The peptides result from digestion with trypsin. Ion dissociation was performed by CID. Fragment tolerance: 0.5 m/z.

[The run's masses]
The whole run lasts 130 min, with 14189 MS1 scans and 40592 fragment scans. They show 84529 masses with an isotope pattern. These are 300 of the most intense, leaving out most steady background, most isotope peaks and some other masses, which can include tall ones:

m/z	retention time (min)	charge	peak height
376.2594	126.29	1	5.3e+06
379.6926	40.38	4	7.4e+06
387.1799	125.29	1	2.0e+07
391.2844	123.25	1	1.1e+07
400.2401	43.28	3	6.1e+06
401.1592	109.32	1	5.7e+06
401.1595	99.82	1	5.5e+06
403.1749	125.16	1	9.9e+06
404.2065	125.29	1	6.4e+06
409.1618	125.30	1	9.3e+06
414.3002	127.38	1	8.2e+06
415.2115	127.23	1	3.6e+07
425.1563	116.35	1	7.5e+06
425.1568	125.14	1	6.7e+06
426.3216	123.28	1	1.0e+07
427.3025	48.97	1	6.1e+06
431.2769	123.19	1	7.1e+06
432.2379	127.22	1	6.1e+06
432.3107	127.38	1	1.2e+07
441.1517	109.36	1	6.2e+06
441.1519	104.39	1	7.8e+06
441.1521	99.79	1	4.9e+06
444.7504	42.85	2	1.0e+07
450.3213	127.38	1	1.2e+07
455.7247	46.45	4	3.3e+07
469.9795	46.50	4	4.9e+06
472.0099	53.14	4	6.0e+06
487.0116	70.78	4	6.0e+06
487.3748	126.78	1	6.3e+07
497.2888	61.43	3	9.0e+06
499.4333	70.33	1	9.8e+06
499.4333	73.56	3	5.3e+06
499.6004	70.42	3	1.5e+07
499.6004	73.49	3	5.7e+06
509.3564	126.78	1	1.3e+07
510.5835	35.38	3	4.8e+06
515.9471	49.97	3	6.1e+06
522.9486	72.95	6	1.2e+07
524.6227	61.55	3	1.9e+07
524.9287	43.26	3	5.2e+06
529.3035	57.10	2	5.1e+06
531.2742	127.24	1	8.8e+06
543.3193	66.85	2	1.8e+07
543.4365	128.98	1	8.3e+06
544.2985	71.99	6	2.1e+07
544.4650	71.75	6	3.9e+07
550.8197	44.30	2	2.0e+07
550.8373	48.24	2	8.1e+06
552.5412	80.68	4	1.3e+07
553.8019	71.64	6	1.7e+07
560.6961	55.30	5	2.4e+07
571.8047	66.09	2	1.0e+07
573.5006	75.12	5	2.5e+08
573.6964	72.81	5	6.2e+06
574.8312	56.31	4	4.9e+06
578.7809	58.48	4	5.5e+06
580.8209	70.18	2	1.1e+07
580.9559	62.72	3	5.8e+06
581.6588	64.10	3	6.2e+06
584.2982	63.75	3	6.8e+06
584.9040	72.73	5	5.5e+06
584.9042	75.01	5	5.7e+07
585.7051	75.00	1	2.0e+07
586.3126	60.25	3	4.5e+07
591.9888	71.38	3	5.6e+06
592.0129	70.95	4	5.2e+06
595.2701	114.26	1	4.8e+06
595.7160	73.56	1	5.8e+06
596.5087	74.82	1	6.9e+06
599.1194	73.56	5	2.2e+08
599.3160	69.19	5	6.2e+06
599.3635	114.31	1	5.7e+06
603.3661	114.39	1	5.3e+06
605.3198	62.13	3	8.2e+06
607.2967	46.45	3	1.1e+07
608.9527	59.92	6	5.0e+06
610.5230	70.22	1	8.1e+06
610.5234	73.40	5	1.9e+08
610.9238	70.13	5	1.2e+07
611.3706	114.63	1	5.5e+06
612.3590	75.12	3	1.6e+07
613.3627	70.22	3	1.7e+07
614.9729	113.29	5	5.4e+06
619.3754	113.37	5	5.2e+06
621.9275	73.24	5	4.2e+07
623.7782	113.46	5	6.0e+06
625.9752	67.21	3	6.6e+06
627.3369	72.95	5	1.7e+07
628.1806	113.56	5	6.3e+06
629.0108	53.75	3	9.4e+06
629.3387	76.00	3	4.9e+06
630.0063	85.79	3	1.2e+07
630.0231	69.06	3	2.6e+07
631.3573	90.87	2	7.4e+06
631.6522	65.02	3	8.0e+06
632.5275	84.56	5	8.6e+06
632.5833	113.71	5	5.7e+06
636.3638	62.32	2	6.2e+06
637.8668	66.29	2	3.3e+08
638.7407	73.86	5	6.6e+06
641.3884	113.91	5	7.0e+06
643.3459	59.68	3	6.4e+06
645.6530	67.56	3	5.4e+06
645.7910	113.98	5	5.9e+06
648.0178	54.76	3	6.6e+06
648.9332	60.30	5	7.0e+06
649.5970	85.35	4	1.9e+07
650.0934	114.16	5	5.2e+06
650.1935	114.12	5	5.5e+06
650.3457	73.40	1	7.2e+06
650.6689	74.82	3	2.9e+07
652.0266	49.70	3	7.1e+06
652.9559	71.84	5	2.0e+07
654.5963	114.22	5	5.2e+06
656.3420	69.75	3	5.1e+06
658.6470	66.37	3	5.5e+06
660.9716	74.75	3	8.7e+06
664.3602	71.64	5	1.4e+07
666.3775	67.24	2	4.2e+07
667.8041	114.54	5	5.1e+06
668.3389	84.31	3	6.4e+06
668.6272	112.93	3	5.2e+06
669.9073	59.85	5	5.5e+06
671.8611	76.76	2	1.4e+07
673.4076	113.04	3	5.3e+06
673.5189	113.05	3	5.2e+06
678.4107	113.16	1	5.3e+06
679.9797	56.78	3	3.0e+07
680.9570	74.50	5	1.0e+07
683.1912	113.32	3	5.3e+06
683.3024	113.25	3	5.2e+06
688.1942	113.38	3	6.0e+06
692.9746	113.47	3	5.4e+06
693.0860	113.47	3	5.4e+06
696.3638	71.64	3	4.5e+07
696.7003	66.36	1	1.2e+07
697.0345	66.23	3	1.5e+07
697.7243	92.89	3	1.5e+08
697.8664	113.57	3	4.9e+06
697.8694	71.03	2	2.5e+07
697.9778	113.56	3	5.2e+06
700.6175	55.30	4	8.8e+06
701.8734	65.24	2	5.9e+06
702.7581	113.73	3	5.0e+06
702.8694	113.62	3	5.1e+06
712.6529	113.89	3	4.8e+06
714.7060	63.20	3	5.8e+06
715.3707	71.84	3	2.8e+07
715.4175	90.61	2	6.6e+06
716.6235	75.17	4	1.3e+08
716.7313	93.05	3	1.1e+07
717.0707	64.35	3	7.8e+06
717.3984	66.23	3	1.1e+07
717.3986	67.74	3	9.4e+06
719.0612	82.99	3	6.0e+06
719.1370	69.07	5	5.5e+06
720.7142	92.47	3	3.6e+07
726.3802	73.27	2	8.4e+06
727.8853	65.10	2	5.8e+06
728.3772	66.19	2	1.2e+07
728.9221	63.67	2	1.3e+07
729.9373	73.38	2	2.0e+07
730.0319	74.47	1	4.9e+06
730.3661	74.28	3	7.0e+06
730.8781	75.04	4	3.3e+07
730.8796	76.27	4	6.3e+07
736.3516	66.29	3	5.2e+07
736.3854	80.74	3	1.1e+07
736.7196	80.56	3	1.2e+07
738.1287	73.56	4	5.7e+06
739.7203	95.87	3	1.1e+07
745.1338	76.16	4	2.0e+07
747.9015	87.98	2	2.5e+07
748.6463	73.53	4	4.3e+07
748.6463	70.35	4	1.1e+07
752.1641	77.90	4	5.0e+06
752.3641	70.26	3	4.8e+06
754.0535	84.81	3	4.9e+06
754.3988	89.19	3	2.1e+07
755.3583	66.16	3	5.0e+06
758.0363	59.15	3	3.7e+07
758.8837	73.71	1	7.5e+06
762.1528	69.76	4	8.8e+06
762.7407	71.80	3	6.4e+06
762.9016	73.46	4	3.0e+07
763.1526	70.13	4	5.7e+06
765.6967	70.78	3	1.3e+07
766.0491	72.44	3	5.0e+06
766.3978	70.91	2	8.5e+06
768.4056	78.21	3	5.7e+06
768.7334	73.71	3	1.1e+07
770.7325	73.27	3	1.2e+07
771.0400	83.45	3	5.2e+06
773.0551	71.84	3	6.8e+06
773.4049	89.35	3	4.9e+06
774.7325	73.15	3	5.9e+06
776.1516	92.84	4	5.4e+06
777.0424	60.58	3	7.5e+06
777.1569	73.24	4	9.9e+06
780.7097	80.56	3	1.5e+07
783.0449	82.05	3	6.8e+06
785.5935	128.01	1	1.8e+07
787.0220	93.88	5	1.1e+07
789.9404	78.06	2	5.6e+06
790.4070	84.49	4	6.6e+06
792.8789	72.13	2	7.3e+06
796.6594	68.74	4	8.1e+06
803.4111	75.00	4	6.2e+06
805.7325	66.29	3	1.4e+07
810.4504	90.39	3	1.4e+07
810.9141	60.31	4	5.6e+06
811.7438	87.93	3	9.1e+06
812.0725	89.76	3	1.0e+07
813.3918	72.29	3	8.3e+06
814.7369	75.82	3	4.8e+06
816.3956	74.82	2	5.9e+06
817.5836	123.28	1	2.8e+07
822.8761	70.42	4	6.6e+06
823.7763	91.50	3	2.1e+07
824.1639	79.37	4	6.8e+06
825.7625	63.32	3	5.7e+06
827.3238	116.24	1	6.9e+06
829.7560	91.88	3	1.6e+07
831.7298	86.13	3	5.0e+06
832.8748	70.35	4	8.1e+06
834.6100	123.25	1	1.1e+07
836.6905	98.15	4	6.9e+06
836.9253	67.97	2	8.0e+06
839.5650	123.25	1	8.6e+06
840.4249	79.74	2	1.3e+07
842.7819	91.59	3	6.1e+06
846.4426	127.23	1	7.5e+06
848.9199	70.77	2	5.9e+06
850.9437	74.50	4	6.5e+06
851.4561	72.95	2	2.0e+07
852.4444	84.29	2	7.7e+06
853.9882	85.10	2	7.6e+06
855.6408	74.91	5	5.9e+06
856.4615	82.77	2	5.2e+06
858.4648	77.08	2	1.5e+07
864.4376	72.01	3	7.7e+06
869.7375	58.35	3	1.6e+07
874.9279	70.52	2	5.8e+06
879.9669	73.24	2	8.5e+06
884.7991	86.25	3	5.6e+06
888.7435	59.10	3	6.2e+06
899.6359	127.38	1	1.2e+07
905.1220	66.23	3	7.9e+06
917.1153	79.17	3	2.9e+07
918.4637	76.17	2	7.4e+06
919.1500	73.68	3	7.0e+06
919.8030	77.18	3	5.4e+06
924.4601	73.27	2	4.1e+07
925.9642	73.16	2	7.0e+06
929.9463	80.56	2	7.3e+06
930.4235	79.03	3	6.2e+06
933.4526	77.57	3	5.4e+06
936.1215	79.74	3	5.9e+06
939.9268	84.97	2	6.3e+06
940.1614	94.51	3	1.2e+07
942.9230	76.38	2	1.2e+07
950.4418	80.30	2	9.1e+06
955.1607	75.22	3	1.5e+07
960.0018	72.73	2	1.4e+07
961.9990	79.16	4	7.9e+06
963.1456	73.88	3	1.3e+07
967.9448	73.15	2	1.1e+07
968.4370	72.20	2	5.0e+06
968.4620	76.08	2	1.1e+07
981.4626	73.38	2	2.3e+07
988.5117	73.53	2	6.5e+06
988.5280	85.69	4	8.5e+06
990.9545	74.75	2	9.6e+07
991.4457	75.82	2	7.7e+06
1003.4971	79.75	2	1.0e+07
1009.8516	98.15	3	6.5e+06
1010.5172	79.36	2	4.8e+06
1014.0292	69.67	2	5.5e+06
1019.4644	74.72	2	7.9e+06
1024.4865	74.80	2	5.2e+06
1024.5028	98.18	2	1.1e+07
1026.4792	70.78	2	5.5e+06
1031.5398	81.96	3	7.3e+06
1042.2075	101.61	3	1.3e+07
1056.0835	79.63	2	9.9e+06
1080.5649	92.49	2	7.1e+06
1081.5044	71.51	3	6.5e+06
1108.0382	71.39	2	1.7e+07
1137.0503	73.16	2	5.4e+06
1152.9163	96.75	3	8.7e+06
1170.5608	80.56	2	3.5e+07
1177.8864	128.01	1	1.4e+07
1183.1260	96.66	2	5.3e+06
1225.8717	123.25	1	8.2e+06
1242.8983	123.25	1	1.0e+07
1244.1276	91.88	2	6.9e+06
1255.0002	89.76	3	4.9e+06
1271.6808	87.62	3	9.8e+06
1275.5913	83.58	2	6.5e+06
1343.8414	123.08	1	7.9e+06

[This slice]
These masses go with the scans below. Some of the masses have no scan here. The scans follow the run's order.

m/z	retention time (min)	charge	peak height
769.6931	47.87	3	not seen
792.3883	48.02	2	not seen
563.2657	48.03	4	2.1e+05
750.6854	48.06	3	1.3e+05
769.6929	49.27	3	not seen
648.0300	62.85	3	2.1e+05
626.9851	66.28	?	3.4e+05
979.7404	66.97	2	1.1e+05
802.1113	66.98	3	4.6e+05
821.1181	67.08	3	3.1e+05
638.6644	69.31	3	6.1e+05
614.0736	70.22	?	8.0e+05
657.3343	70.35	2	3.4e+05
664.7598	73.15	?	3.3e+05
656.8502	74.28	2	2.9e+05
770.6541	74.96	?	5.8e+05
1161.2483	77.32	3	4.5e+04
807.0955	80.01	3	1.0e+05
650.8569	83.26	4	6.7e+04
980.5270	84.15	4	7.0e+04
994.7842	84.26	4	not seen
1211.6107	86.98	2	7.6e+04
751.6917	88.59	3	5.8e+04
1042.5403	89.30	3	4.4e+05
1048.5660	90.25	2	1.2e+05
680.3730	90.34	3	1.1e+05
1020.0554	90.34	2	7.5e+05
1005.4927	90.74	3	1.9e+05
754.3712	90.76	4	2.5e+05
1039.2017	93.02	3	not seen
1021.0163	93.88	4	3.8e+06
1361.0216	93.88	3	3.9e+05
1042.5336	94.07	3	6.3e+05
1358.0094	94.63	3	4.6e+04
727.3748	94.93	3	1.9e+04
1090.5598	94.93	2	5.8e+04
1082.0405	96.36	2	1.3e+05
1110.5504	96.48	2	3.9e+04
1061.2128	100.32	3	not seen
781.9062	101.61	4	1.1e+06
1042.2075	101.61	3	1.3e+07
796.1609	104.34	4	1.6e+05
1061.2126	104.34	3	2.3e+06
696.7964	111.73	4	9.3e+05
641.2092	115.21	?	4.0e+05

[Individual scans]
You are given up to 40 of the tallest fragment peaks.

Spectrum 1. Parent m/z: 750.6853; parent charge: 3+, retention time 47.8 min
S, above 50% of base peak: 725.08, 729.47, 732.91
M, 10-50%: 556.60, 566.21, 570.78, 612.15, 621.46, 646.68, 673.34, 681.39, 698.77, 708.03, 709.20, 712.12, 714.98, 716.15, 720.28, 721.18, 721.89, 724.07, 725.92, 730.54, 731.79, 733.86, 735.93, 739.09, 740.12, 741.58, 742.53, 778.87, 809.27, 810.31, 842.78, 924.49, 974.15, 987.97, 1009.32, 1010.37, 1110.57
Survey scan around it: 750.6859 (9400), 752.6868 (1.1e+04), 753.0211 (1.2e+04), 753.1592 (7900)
Assignments: 566.21: y4; 809.27: y6 +DQ; 1110.57: y9 +TSL; 720.28: y12 2+ +TDI; 987.97: y17 2+; 570.78: b10 2+; 621.46: b11 2+ +T; 778.87: b14 2+ +SLD; 842.78: b15 2+ +Q; 924.49: b16 2+ +Y; 974.15: b17 2+ +V; 1009.32: y8 or b9-H2O; 810.31: y6 13C
Proposed sequence: FQSSHHSTDITSLDQYVER
Certainty: high, 99%

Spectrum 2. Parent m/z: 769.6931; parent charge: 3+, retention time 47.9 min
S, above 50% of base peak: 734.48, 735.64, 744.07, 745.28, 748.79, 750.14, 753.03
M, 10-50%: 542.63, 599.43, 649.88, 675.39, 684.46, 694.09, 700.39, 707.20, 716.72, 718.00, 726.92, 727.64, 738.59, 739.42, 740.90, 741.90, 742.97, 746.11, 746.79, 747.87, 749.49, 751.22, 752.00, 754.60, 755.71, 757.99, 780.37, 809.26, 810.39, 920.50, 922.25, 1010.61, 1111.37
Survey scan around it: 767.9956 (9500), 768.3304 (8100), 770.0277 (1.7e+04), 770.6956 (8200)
Assignments: 809.26: y6; 922.25: y7 +L; 542.63: b9 2+; 599.43: b10 2+ +I; 649.88: b11 2+ +T; 750.14: b13 2+ +SL; 684.46: b12-H2O 2+; 810.39: y6 13C
Proposed sequence: (cam)-FQSSHHSTDITSLDQYVER
Certainty: very low, 25%
Other candidates: FQSSHH(cam)STDITSLDQYVER, very low, 5%; FQSSH(cam)HSTDITSLDQYVER, very low, 5%
Positional isomers that this scan does not fully resolve.

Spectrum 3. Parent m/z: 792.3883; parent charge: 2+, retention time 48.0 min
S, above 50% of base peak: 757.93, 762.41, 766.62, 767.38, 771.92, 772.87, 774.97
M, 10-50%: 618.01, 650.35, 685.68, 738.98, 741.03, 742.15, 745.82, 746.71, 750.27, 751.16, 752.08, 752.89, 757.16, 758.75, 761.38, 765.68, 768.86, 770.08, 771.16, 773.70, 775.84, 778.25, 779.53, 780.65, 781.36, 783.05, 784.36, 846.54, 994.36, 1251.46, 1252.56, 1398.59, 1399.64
Assignments: 846.54: y7; 1251.46: y10 +EEF; 1398.59: y11 +F
Proposed sequence: K(cam)FEEFQEELTAR
Certainty: very low, 20%
Other candidates: (cam)-KFEEFQEELTAR, very low, 15%
Positional isomers that this scan does not fully resolve.

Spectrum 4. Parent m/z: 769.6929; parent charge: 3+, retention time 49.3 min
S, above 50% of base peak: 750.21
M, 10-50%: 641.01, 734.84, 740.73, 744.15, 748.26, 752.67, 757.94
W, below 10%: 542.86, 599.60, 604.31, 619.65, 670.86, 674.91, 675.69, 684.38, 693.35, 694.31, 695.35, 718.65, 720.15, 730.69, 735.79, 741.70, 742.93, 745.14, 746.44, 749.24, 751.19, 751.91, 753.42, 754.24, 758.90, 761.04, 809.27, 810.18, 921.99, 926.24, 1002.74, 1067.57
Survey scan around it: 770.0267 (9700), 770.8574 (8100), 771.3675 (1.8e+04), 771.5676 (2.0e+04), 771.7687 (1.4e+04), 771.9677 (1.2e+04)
Assignments: 694.31: y5; 809.27: y6 +D; 542.86: b9 2+; 693.35: b12 2+ +ITS; 750.21: b13 2+ +L; 641.01: b11-H2O 2+; 740.73: b13-H2O 2+; 753.42: a6
Proposed sequence: (cam)-FQSSHHSTDITSLDQYVER
Certainty: very low, 30%

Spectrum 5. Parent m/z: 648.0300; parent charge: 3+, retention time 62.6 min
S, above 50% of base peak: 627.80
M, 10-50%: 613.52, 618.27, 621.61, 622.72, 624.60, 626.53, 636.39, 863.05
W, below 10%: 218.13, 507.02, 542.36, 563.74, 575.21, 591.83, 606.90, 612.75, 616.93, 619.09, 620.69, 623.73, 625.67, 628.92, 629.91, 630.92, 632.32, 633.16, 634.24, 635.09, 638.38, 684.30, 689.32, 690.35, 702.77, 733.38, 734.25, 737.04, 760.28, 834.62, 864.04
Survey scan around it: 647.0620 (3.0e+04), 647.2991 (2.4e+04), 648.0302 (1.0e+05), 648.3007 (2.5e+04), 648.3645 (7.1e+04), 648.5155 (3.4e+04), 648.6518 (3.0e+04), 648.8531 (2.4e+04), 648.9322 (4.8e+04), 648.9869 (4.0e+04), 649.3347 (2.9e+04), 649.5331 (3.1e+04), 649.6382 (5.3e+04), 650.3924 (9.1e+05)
Assignments: 218.13: y2 +KA; 632.32: y6; 622.72: y12 2+; 507.02: b9 2+; 542.36: b10 2+ +A; 591.83: b11 2+ +V; 863.05: b16 2+; 613.52: y12-H2O 2+
Proposed sequence: (cam)-GSRVEIEAIAVQGPFIKA
Certainty: low, 40%

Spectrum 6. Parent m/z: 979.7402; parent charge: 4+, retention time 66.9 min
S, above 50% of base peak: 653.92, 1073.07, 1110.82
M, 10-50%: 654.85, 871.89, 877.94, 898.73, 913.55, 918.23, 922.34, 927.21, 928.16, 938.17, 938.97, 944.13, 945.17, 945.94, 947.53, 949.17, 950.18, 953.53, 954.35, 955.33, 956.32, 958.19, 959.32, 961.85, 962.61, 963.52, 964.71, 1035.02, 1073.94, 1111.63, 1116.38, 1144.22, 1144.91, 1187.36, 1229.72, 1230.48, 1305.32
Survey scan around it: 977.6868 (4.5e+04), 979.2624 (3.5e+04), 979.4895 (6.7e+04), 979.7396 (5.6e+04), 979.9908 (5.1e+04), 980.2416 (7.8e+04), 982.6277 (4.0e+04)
Assignments: 653.92: y12 2+; 1035.02: y29 3+; 1073.07: y30 3+ +N; 1110.82: y31 3+ +I; 1305.32: b24 2+; 1229.72: y34 3+ or y23-H2O 2+
Proposed sequence: VEEEVINDQALQALSDSLGTRQPDPPSHVSQAEQVK selected as M+1
Certainty: low, 60%

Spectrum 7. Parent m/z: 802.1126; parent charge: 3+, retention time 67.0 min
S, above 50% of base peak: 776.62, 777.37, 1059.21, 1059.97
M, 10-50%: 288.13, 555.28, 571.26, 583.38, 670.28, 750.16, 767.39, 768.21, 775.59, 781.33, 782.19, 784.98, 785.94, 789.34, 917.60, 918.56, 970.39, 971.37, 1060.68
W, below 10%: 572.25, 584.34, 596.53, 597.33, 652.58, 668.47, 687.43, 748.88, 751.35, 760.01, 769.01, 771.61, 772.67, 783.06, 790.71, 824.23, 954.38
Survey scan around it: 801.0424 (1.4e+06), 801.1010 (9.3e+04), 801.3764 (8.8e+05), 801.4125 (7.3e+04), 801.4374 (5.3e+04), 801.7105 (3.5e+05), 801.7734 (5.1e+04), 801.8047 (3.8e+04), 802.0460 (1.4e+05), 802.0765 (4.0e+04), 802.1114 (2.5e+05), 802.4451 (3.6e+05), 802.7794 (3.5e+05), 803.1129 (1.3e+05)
Assignments: 288.13: y2 +LR; 571.26: y5 +PAD; 670.28: y6 +V; 970.39: y9 +GDK; 790.71: y15 2+; 555.28: b5; 824.23: b8 +PGD; 583.38: b11 2+ +IVE; 668.47: b13 2+ +VA; 917.60: b18 2+; 1059.21: b21 2+ +PAD; 572.25: y5 13C; 971.37: y9 13C
Proposed sequence: ARDIVPGDIVEVAVGDKVPADLR
Certainty: medium, 75%
Other candidates: ARDIVPGDIVEVAVGDKVPADIR, very low, 15%
These differ only by I and L, which have the same mass.

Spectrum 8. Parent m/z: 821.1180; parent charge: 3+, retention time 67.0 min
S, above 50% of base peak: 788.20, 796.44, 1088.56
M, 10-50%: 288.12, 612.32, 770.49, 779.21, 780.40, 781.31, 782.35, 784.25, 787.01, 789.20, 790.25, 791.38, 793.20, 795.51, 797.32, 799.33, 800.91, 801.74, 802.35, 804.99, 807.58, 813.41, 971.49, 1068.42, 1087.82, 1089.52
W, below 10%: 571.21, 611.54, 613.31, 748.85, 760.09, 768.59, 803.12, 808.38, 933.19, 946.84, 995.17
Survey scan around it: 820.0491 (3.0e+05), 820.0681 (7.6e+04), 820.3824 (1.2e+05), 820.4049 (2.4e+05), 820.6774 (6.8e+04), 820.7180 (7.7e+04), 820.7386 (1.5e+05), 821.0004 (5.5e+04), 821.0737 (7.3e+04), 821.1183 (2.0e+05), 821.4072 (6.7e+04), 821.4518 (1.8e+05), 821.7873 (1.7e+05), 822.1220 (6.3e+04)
Assignments: no assignments
Proposed sequence: none found

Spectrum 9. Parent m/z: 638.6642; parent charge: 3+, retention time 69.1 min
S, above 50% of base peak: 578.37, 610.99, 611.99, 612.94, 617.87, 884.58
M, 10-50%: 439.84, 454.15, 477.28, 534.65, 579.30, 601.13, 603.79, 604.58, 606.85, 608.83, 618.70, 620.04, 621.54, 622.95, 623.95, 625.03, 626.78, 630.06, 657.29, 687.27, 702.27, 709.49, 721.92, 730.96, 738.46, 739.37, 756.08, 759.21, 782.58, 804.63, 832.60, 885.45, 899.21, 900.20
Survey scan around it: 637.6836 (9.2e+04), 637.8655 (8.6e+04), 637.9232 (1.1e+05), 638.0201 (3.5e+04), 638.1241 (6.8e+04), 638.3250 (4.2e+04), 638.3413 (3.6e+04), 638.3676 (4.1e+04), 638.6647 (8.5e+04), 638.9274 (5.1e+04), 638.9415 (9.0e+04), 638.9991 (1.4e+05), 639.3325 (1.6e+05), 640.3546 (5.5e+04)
Assignments: 454.15: y3 +FC(cam)K; 601.13: y4 +F; 702.27: y5 +T; 759.21: y6 +G; 738.46: b6; 477.28: b9 2+ +SAG; 534.65: b10 2+ +D; 578.37: b11 2+ +S; 606.85: b12 2+ +G; 657.29: b13 2+ +T; 730.96: b14 2+ +F; 804.63: b15 2+ +F; 884.58: b16 2+ +C(cam); 721.92: b14-H2O 2+
Proposed sequence: RLELLLSAGDSGTFFC(cam)K
Certainty: high, 99%

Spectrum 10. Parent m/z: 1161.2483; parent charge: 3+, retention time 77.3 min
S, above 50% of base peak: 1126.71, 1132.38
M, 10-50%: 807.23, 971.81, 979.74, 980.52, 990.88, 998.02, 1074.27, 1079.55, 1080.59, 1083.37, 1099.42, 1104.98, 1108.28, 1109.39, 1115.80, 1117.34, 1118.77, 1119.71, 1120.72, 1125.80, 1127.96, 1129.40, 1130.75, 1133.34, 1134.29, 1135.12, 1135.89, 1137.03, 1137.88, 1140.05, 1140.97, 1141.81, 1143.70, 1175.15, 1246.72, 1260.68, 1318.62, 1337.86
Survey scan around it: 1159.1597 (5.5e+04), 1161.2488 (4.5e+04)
Assignments: 807.23: y7; 1132.38: y10 +PDI; 1140.05: y20 2+; 1260.68: y23 2+ +PSG; 1118.77: b22 2+; 1175.15: b23 2+ +L; 1337.86: b26 2+ +PDI; 1133.34: y10 13C
Proposed sequence: VSTASLTSVDPSGHVIDLVNDQLPDISISEEDK selected as M+1
Certainty: low, 60%

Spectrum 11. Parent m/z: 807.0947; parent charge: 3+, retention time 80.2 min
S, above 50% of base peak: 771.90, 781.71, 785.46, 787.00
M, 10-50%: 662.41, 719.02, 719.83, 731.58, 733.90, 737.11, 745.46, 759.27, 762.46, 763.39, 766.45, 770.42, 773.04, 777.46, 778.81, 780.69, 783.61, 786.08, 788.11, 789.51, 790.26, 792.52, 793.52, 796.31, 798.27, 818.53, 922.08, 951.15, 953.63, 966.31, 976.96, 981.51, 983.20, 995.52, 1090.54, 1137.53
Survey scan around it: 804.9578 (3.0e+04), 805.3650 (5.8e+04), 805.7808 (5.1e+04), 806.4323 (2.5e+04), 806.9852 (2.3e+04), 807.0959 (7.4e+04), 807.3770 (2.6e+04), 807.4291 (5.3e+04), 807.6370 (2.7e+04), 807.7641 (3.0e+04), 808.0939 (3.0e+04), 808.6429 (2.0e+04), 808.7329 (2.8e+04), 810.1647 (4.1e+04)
Assignments: no assignments
Proposed sequence: unidentified

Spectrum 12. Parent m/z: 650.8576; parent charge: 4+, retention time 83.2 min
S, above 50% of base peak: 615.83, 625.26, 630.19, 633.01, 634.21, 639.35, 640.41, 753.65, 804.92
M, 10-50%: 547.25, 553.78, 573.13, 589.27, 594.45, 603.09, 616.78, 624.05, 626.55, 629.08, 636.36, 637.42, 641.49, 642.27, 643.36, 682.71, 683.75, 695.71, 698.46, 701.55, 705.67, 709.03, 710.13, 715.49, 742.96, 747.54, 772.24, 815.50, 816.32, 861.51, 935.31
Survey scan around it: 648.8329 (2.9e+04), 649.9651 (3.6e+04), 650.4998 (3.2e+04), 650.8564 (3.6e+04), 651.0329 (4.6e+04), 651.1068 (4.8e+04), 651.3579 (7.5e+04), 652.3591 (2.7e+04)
Assignments: 642.27: y11 2+; 698.46: y12 2+ +L; 804.92: y14 2+ +NV; 682.71: y18 3+; 753.65: y20 3+ +NV; 553.78: b9 2+; 772.24: b13 2+; 861.51: y15 2+ or b7-H2O
Proposed sequence: (cam)-VWNVHSVLNVLHSLVDKSNINR
Certainty: very low, 35%
Other candidates: VWNVH(cam)SVLNVLHSLVDKSNINR, very low, 20%
Positional isomers that this scan does not fully resolve.

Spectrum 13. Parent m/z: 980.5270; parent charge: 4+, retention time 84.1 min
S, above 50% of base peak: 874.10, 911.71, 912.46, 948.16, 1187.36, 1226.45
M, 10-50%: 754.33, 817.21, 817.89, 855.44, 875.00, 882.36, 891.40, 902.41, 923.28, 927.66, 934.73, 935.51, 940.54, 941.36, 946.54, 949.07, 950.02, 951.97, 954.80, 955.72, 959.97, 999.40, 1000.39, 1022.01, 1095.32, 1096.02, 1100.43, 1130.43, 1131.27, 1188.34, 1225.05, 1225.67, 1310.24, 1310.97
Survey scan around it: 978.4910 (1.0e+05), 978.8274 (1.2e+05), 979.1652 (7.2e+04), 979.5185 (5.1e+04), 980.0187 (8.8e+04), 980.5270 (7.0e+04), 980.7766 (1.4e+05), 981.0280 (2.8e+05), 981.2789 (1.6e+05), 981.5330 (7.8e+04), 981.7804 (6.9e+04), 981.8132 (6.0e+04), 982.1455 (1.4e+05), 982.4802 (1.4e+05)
Assignments: 902.41: y8; 999.40: y9 +P; 1100.43: y10 +T; 948.16: b16 2+; 1225.05: b21 2+; 1310.24: b23 2+ +LG; 874.10: b23 3+; 911.71: b24 3+ +I; 1130.43: b30 3+; 1187.36: b32 3+ or y11; 1000.39: y9 13C
Proposed sequence: AGPHKEIYPYVIQELRPTLNELGISTPEELGLDKV
Certainty: low, 60%

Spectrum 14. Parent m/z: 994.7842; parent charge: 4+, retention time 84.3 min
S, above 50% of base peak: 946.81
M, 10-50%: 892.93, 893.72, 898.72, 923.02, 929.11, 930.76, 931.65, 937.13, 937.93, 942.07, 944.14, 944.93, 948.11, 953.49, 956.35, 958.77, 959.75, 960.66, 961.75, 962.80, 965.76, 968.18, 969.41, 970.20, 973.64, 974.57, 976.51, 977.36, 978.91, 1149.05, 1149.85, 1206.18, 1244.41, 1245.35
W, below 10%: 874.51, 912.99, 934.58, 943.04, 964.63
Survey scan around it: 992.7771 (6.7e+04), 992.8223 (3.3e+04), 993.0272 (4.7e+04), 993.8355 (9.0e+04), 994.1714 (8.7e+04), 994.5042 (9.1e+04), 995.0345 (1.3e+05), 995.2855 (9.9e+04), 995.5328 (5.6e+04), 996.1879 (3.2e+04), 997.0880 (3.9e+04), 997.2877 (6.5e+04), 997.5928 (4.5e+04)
Assignments: no assignments
Proposed sequence: no confident match

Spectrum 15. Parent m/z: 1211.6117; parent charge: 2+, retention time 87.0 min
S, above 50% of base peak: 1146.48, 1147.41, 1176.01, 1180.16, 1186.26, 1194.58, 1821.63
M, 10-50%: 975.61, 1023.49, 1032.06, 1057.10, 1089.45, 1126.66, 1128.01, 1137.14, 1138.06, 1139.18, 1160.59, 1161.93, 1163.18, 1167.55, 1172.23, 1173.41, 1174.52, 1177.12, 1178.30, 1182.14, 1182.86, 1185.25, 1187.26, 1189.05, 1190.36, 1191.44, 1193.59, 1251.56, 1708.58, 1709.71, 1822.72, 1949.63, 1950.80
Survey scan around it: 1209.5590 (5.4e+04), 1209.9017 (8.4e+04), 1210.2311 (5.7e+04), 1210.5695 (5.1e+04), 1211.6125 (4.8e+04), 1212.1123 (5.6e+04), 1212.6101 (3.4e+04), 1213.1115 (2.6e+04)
Assignments: 975.61: b16 2+; 1032.06: b17 2+ +L
Proposed sequence: (cam)-EENVEIHQTLDQTLLELNNL
Certainty: very low, 30%
Other candidates: EENVEIHQTLD(cam)QTLLELNNL, very low, 10%; EENVEIH(cam)QTLDQTLLELNNL, very low, 5%
Positional isomers that this scan does not fully resolve.

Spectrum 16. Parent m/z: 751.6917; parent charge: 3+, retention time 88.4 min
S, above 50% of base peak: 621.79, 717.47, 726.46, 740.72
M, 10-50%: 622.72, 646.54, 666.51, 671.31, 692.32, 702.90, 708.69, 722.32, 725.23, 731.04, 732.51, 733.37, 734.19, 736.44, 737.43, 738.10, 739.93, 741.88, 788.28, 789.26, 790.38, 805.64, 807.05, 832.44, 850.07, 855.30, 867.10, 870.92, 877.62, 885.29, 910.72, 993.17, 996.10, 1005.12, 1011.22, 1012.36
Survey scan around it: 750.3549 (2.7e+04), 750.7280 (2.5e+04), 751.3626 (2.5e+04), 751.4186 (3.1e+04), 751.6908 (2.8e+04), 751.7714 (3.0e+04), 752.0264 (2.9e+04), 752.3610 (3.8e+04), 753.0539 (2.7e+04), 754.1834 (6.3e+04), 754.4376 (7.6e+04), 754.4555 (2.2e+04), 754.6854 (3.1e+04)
Assignments: 788.28: y7; 621.79: y11 2+; 671.31: y12 2+ +V; 1011.22: b8; 733.37: b12 2+; 993.17: b8-H2O; 1012.36: b8 13C
Proposed sequence: EEEFDFDVPEDLGPLQFVK
Certainty: low, 60%

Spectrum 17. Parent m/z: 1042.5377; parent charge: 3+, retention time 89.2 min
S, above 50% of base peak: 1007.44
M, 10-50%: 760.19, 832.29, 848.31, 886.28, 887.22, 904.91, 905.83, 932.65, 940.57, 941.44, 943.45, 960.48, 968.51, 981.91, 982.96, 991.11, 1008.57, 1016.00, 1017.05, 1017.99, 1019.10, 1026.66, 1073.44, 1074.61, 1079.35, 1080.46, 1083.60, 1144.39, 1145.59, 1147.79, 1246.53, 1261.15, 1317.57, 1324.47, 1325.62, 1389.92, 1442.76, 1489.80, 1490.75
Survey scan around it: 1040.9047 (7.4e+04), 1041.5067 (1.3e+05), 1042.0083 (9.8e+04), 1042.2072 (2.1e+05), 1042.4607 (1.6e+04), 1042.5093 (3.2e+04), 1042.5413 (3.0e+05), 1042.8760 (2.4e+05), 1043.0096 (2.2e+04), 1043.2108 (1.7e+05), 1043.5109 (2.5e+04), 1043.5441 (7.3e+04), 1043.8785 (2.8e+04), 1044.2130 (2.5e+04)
Assignments: 832.29: y7; 1074.61: y9 +LQ(deam); 1246.53: y11 +TA; 1317.57: y12 +A; 887.22: y23 3+; 1442.76: y25 2+ +LL; 968.51: b8; 1083.60: b9 +D; 848.31: b14 2+; 904.91: b15 2+ +L; 991.11: b17 2+ +AT; 1026.66: b18 2+ +A; 1147.79: b20 2+ +LQ(deam); 1261.15: b22 2+ +NL; 1325.62: b23 2+ +E; 943.45: y8-H2O; 940.57: b16 2+ or a8
Proposed sequence: IQLLEEELDRAQEQLATALQ(deam)NLEEAEK
Certainty: low, 55%
Other candidates: IQLLEEELDRAQEQLATALQNLEEAEK selected as M+1, very low, 10%; IQLLEEELDRAQEQLATALQN(deam)LEEAEK, very low, 5%

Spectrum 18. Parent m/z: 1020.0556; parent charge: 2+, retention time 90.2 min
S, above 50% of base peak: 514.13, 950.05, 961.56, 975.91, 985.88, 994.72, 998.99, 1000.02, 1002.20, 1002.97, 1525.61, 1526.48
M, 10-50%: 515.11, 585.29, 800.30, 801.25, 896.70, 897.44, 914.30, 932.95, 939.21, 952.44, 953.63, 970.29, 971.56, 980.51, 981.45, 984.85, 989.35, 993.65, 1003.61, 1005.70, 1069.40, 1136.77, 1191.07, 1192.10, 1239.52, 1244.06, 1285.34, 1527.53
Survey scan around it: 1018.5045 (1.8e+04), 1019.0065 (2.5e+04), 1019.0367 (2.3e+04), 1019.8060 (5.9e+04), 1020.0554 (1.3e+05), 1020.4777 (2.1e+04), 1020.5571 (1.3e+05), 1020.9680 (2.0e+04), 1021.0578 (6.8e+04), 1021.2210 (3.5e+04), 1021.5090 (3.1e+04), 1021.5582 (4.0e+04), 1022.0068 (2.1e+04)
Assignments: 514.13: y5; 585.29: y6 +A; 800.30: y8 +SK; 970.29: y10 +GL; 1069.40: b11; 1239.52: b13 +GL; 1525.61: b16 +SKA; 961.56: b20 2+; 939.21: b10-NH3 or y19-H2O 2+; 952.44: y10-H2O or b20-H2O 2+; 515.11: y5 13C; 1526.48: b16 13C
Proposed sequence: SGLGDDLVQALGLSKAPGLEV
Certainty: fairly high, 90%

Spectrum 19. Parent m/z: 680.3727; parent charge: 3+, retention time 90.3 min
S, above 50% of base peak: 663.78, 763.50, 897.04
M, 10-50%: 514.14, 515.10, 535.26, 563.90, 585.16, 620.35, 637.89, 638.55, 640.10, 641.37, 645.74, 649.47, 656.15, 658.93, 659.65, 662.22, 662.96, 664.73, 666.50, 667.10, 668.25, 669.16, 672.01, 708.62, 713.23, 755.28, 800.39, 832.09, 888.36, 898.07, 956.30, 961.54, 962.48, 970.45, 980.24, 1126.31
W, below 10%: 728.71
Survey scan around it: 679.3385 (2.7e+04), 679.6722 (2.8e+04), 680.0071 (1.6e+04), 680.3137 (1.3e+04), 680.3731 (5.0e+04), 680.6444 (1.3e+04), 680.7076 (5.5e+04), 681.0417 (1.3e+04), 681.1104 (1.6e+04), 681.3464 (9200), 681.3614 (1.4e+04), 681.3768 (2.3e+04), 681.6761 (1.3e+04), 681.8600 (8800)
The same neutral mass as scan 18, in a different charge state and at about the same time. The peaks in common include scan 18's b20 2+, y5, y6, y8 and y10.
Assignments: 514.14: y5; 585.16: y6 +A; 713.23: y7 +K; 800.39: y8 +S; 970.45: y10 +GL; 956.30: b10; 535.26: b11 2+ +L; 1126.31: b12 +G; 563.90: b12 2+; 620.35: b13 2+ +L; 663.78: b14 2+ +S; 763.50: b16 2+ +KA; 897.04: b19 2+ +PGL; 961.54: b20 2+ +E; 640.10: b7-H2O; 515.10: y5 13C
Proposed sequence: SGLGDDLVQALGLSKAPGLEV
Certainty: fairly high, 90%

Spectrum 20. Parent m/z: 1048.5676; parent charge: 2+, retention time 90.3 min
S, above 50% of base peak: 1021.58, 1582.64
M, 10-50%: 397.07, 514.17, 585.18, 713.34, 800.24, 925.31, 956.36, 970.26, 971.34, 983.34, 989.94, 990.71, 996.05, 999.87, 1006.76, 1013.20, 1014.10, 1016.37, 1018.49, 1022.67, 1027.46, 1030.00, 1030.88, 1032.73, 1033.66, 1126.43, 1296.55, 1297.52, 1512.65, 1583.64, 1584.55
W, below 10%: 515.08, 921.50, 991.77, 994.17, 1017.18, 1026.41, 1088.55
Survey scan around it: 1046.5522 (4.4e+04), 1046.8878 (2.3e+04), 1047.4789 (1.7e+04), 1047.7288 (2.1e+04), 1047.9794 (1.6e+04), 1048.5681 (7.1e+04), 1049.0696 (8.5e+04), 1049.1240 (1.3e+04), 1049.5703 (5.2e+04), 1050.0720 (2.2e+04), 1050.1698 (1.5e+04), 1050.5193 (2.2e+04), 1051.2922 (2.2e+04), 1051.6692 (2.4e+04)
Assignments: 514.17: y5; 585.18: y6 +A; 713.34: y7 +K; 800.24: y8 +S; 970.26: y10 +GL; 1013.20: b10; 1126.43: b11 +L; 1296.55: b13 +GL; 1582.64: b16 +SKA; 989.94: b20 2+; 925.31: b9-NH3; 515.08: y5 13C; 971.34: y10 13C; 1014.10: b10 13C; 1583.64: b16 13C
Proposed sequence: (cam)-SGLGDDLVQALGLSKAPGLEV
Certainty: low, 40%

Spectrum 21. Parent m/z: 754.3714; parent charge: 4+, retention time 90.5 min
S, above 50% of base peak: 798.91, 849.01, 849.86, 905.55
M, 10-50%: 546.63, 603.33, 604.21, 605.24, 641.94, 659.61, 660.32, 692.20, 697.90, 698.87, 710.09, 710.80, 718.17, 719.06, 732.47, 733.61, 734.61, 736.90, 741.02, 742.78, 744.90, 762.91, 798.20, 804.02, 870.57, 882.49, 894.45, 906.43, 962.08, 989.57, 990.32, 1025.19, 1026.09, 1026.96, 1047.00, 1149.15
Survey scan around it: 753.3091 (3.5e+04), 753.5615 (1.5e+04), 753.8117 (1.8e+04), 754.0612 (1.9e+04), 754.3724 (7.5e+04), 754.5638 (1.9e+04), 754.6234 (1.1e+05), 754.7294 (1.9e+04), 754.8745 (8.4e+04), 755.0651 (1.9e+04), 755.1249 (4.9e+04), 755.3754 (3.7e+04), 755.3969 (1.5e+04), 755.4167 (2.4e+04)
Assignments: 762.91: y13 2+; 849.01: y15 2+ +TA; 905.55: y16 2+ +I; 962.08: y17 2+ +I; 641.94: y17 3+; 603.33: b10 2+; 660.32: b11 2+ +I; 1149.15: b19 2+; 736.90: b13-H2O 2+
Proposed sequence: KSDEENLFEIITADEVHYYLQAATSK
Certainty: fairly high, 90%

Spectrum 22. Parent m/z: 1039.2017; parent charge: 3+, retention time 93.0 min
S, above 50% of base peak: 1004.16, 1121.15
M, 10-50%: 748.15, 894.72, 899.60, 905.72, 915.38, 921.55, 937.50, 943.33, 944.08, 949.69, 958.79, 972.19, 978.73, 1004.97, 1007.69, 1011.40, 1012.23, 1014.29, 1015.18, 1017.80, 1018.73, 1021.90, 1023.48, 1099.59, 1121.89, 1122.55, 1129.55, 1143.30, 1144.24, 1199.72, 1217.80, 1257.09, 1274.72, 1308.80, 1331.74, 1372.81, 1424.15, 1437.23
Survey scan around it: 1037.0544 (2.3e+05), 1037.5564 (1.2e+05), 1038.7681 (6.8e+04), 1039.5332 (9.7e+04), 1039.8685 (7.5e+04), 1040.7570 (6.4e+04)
Assignments: 1017.80: y8; 921.55: y16 2+; 1099.59: y19 2+ +DQI; 1143.30: y20 2+ +S; 1199.72: y21 2+ +L; 1257.09: y22 2+ +D; 1437.23: y26 2+; 958.79: y26 3+; 1274.72: b12; 1018.73: y8 13C
Proposed sequence: LEGDSTDLSDQIAELQAQIAELKM(cam)QLAK
Certainty: very low, 10%
Other candidates: LEGDSTDLSDQIAELQAQIAE(cam)LKMQLAK, very low, 10%; LEGDSTDLSDQIAE(cam)LQAQIAELKMQLAK, very low, 5%; LEGDSTDLSDQIAELQAQIAELK(cam)MQLAK, very low, 5%
Positional isomers that this scan does not fully resolve.

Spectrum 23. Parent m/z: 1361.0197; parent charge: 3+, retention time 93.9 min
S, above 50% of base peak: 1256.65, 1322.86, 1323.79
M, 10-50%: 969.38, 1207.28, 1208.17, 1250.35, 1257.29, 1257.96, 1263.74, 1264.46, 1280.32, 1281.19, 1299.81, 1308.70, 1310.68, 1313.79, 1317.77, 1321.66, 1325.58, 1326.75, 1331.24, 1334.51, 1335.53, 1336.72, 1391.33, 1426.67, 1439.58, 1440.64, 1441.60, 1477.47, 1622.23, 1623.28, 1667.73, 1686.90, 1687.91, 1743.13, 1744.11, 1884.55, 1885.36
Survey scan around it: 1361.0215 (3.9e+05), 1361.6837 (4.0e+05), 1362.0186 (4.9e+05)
Assignments: 969.38: y9; 1439.58: y14; 1667.73: y16 +LD; 1207.28: y22 2+; 1263.74: y23 2+ +L; 1334.51: y25 2+ +AA; 1391.33: y26 2+ +I; 1426.67: y27 2+ +A; 1477.47: y28 2+ +T; 1622.23: y30 2+ +C(cam)E; 1743.13: y32 2+ +LE; 1256.65: y35 3+ +PGQ; 1280.32: y36 3+ +A; 1322.86: y37 3+ +K; 1264.46: b23 2+; 1321.66: b24 2+ +D; 1440.64: y14 13C
Proposed sequence: DKAPGQLEC(cam)ETAIAALNSC(cam)LRDLDQASLAAVSQQLAPR
Certainty: fairly high, 90%

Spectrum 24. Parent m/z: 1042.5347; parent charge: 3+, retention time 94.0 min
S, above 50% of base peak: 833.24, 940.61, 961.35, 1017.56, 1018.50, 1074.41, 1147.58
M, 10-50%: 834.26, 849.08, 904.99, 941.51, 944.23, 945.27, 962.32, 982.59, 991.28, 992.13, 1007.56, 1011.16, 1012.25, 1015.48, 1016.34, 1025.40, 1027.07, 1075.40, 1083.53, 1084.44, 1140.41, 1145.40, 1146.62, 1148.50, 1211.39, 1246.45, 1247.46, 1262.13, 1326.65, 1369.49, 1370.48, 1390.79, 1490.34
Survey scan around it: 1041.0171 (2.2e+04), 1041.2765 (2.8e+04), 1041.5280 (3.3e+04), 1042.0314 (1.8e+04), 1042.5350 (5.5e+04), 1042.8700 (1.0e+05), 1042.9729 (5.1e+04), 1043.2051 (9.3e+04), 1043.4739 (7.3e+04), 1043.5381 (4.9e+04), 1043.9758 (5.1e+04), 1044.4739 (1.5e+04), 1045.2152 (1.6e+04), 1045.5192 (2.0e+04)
Assignments: 833.24: y7; 961.35: y8 +Q; 1074.41: y9 +L; 1145.40: y10 +A; 1246.45: y11 +T; 904.99: b15 2+; 940.61: b16 2+ +A; 991.28: b17 2+ +T; 1147.58: b20 2+ +ALQ; 1490.34: b26 2+; 1083.53: b9 or b19 2+; 834.26: y7 13C; 962.32: y8 13C; 1075.40: y9 13C; 1247.46: y11 13C
Proposed sequence: IQLLEEELDRAQEQLATALQN(deam)LEEAEK
Certainty: low, 60%
Other candidates: IQLLEEELDRAQEQLATALQ(deam)NLEEAEK, very low, 20%
Positional isomers that this scan does not fully resolve.

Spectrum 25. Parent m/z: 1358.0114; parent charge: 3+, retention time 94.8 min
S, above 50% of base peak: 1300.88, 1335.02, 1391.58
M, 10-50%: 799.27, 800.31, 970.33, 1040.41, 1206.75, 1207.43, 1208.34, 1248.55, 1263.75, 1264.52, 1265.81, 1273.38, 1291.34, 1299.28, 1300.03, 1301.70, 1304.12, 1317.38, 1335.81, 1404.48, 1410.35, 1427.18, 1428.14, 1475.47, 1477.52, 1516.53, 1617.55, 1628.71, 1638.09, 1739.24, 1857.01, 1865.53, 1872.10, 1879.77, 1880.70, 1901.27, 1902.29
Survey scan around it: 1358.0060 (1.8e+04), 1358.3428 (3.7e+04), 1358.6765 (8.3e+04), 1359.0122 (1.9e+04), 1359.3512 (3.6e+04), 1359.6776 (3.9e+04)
Assignments: 799.27: y7; 1040.41: y10 +AAV; 1207.43: y22 2+; 1263.75: y23 2+ +L; 1299.28: y24 2+ +A; 1335.02: y25 2+ +A; 1391.58: y26 2+ +I; 1427.18: y27 2+ +A; 1477.52: y28 2+ +T; 1617.55: y30 2+ +C(triox)E; 1879.77: y35 2+; 1291.34: b12; 1404.48: b13 +I; 1475.47: b14 +A; 1317.38: b24 2+; 1516.53: b28 2+; 1865.53: b35 2+; 1901.27: b36 2+ +A; 1300.03: b37 3+ +P; 1273.38: b12-H2O; 1628.71: b31-NH3 2+ or b31-H2O 2+; 800.31: y7 13C
Proposed sequence: DKAPGQLEC(triox)ETAIAALNSC(cam)LRDLDQASLAAVSQQLAPR
Certainty: very low, 35%

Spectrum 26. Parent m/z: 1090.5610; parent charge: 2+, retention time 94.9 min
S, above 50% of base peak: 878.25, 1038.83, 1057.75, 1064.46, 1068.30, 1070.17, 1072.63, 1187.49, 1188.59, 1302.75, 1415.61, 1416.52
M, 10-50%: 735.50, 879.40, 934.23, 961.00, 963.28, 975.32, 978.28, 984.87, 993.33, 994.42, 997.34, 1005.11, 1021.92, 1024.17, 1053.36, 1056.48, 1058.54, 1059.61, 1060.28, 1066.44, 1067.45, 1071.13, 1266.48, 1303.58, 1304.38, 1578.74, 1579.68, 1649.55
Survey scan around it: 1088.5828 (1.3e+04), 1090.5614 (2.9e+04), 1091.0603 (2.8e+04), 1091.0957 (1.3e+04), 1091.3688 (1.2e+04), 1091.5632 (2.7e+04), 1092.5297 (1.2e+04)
Assignments: 1187.49: y10; 1302.75: y11 +D; 1415.61: y12 +L; 1578.74: y13 +Y; 1649.55: y14 +A; 961.00: y17 2+ +GTL; 878.25: b9; 993.33: b10 +D; 975.32: b10-H2O; 879.40: b9 13C; 1188.59: y10 13C; 1303.58: y11 13C; 1416.52: y12 13C; 1579.68: y13 13C
Proposed sequence: DSGGTLAYLDPELLFDVNLK
Certainty: fairly high, 90%

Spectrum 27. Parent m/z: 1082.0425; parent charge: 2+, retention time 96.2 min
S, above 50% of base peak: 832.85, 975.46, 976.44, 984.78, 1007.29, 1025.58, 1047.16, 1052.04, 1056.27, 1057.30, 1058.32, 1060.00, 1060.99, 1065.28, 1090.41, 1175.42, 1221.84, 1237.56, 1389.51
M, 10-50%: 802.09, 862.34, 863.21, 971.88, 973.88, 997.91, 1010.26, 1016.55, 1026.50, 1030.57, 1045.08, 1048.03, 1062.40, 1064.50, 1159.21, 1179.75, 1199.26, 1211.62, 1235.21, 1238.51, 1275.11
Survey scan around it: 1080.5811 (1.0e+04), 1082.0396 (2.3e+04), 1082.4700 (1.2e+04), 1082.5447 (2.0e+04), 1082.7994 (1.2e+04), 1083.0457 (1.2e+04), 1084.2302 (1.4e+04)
Assignments: 862.34: y8; 975.46: y9 +I; 1090.41: y10 +D; 1237.56: y11 +F; 1025.58: y20 2+; 976.44: y9 13C; 1238.51: y11 13C
Proposed sequence: IPESGGDNGVFDIFELIGGAR
Certainty: fairly high, 90%

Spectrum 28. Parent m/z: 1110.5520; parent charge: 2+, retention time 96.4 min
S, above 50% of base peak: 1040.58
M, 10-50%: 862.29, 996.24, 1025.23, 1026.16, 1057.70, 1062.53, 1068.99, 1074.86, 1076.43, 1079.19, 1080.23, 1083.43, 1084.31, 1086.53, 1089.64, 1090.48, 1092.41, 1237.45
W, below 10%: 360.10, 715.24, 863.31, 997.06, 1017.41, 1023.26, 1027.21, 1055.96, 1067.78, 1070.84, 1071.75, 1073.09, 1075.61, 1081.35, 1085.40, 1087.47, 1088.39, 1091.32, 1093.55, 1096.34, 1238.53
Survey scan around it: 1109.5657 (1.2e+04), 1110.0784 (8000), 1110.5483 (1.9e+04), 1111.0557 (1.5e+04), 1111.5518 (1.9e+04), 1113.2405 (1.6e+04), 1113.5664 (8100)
Assignments: 360.10: y4; 715.24: y7 +ELI; 862.29: y8 +F; 1090.48: y10 +DI; 1237.45: y11 +F; 863.31: y8 13C; 1091.32: y10 13C; 1238.53: y11 13C
Proposed sequence: (cam)-IPESGGDNGVFDIFELIGGAR
Certainty: very low, 35%

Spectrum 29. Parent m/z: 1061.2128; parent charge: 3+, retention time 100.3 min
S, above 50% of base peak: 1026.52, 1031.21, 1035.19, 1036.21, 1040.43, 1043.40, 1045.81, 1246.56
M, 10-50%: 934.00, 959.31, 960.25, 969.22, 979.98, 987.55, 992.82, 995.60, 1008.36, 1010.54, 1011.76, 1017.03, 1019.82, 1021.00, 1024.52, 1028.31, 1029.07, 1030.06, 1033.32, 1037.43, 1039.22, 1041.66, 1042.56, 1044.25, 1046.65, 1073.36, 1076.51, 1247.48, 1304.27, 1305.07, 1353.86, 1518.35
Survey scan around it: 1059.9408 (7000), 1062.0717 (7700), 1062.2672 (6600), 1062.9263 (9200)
Assignments: 1073.36: y9; 969.22: b16 2+; 1019.82: b17 2+ +T; 1353.86: b23 2+; 1518.35: b26 2+ +EAE
Proposed sequence: (cam)-IQLLEEELDRAQEQLATALQNLEEAEK
Certainty: very low, 30%

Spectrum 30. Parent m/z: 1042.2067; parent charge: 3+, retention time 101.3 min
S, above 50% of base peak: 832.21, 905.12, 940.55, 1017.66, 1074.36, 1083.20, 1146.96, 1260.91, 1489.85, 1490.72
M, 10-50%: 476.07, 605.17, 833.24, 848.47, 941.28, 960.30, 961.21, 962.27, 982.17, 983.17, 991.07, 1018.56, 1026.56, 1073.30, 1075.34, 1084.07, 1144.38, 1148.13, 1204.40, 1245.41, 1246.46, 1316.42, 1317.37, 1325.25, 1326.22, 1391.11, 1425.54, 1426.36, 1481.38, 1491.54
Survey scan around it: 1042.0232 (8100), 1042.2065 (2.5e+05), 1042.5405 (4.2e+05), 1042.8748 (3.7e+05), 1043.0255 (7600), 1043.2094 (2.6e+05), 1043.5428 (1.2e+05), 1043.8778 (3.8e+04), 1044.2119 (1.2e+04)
Assignments: 476.07: y4; 605.17: y5 +E; 832.21: y7 +NL; 960.30: y8 +Q; 1073.30: y9 +L; 1144.38: y10 +A; 1245.41: y11 +T; 1316.42: y12 +A; 848.47: b14 2+; 905.12: b15 2+ +L; 940.55: b16 2+ +A; 991.07: b17 2+ +T; 1026.56: b18 2+ +A; 1083.20: b19 2+ +L; 1146.96: b20 2+ +Q; 1204.40: b21 2+ +N; 1260.91: b22 2+ +L; 1325.25: b23 2+ +E; 1425.54: b25 2+ +EA; 1489.85: b26 2+ +E; 833.24: y7 13C; 961.21: y8 13C; 1246.46: y11 13C
Proposed sequence: IQLLEEELDRAQEQLATALQNLEEAEK
Certainty: high, 99%

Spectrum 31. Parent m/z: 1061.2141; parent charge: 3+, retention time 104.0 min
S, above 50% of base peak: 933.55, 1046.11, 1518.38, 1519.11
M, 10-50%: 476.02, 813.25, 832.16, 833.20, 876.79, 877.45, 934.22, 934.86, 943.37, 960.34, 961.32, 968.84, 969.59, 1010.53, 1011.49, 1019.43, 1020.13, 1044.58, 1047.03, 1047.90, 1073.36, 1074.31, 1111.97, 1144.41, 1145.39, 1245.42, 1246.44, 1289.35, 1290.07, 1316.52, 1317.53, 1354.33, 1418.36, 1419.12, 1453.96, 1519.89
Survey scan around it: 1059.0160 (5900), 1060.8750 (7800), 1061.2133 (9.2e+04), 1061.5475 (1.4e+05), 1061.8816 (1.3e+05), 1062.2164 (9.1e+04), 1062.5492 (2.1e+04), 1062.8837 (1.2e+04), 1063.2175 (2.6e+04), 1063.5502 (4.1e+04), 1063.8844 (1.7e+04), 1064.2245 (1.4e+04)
Assignments: 476.02: y4; 832.16: y7 +NLE; 960.34: y8 +Q; 1073.36: y9 +L; 1144.41: y10 +A; 1245.42: y11 +T; 1316.52: y12 +A; 943.37: y17 2+; 813.25: b13 2+; 876.79: b14 2+ +Q; 933.55: b15 2+ +L; 968.84: b16 2+ +A; 1019.43: b17 2+ +T; 1111.97: b19 2+ +AL; 1289.35: b22 2+ +QNL; 1418.36: b24 2+ +EE; 1453.96: b25 2+ +A; 1518.38: b26 2+ +E; 1010.53: b17-H2O 2+; 1046.11: b18-H2O 2+; 934.86: y17-NH3 2+ or y17-H2O 2+; 833.20: y7 13C; 961.32: y8 13C; 1145.39: y10 13C; 1246.44: y11 13C; 1317.53: y12 13C
Proposed sequence: (cam)-IQLLEEELDRAQEQLATALQNLEEAEK
Certainty: very low, 20%
Other candidates: IQLLE(cam)EELDRAQEQLATALQNLEEAEK, very low, 10%; IQLLEE(cam)ELDRAQEQLATALQNLEEAEK, very low, 10%; IQLLEEE(cam)LDRAQEQLATALQNLEEAEK, very low, 10%
Positional isomers that this scan does not fully resolve.

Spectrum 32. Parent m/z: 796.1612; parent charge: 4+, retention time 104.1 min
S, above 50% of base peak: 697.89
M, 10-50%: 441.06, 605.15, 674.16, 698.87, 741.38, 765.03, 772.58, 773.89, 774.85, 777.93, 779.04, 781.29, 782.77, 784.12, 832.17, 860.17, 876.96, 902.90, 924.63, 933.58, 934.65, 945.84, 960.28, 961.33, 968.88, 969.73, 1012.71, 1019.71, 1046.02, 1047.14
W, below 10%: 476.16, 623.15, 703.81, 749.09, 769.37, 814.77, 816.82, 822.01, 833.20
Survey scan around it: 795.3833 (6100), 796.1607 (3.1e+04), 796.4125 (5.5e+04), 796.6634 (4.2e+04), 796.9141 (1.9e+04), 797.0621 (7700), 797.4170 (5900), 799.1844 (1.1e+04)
Assignments: no assignments
Proposed sequence: no reliable match

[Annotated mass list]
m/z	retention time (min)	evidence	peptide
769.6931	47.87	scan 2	(cam)-FQSSHHSTDITSLDQYVER (only a guess)
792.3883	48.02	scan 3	K(cam)FEEFQEELTAR (only a guess)
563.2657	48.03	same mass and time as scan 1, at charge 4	FQSSHHSTDITSLDQYVER
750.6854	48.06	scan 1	FQSSHHSTDITSLDQYVER
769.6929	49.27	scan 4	(cam)-FQSSHHSTDITSLDQYVER (only a guess)
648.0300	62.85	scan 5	(cam)-GSRVEIEAIAVQGPFIKA (only a guess)
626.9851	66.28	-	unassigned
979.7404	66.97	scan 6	VEEEVINDQALQALSDSLGTRQPDPPSHVSQAEQVK selected as M+1 (uncertain)
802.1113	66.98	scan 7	ARDIVPGDIVEVAVGDKVPADLR (I or L uncertain)
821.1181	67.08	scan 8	unassigned
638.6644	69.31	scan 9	RLELLLSAGDSGTFFC(cam)K
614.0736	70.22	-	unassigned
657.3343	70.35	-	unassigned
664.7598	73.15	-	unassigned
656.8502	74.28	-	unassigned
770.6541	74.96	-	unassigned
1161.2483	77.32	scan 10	VSTASLTSVDPSGHVIDLVNDQLPDISISEEDK selected as M+1 (uncertain)
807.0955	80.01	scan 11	unassigned
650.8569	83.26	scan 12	(cam)-VWNVHSVLNVLHSLVDKSNINR (only a guess)
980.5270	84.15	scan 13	AGPHKEIYPYVIQELRPTLNELGISTPEELGLDKV (uncertain)
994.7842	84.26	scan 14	unassigned
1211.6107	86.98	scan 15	(cam)-EENVEIHQTLDQTLLELNNL (only a guess)
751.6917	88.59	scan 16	EEEFDFDVPEDLGPLQFVK (uncertain)
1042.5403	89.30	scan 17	IQLLEEELDRAQEQLATALQ(deam)NLEEAEK (uncertain)
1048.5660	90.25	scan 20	(cam)-SGLGDDLVQALGLSKAPGLEV (only a guess)
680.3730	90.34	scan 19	SGLGDDLVQALGLSKAPGLEV
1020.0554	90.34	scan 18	SGLGDDLVQALGLSKAPGLEV
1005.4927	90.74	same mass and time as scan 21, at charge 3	KSDEENLFEIITADEVHYYLQAATSK
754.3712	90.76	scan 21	KSDEENLFEIITADEVHYYLQAATSK
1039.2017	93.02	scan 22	LEGDSTDLSDQIAELQAQIAELKM(cam)QLAK (only a guess)
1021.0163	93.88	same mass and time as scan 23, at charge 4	DKAPGQLEC(cam)ETAIAALNSC(cam)LRDLDQASLAAVSQQLAPR
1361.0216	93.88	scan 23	DKAPGQLEC(cam)ETAIAALNSC(cam)LRDLDQASLAAVSQQLAPR
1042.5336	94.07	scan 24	IQLLEEELDRAQEQLATALQN(deam)LEEAEK (uncertain)
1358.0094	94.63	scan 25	DKAPGQLEC(triox)ETAIAALNSC(cam)LRDLDQASLAAVSQQLAPR (only a guess)
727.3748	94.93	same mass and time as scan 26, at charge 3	DSGGTLAYLDPELLFDVNLK
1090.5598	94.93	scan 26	DSGGTLAYLDPELLFDVNLK
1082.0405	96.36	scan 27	IPESGGDNGVFDIFELIGGAR
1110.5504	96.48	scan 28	(cam)-IPESGGDNGVFDIFELIGGAR (only a guess)
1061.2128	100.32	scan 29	(cam)-IQLLEEELDRAQEQLATALQNLEEAEK (only a guess)
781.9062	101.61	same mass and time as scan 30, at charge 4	IQLLEEELDRAQEQLATALQNLEEAEK
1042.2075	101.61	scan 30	IQLLEEELDRAQEQLATALQNLEEAEK
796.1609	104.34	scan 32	unassigned
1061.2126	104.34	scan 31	(cam)-IQLLEEELDRAQEQLATALQNLEEAEK (only a guess)
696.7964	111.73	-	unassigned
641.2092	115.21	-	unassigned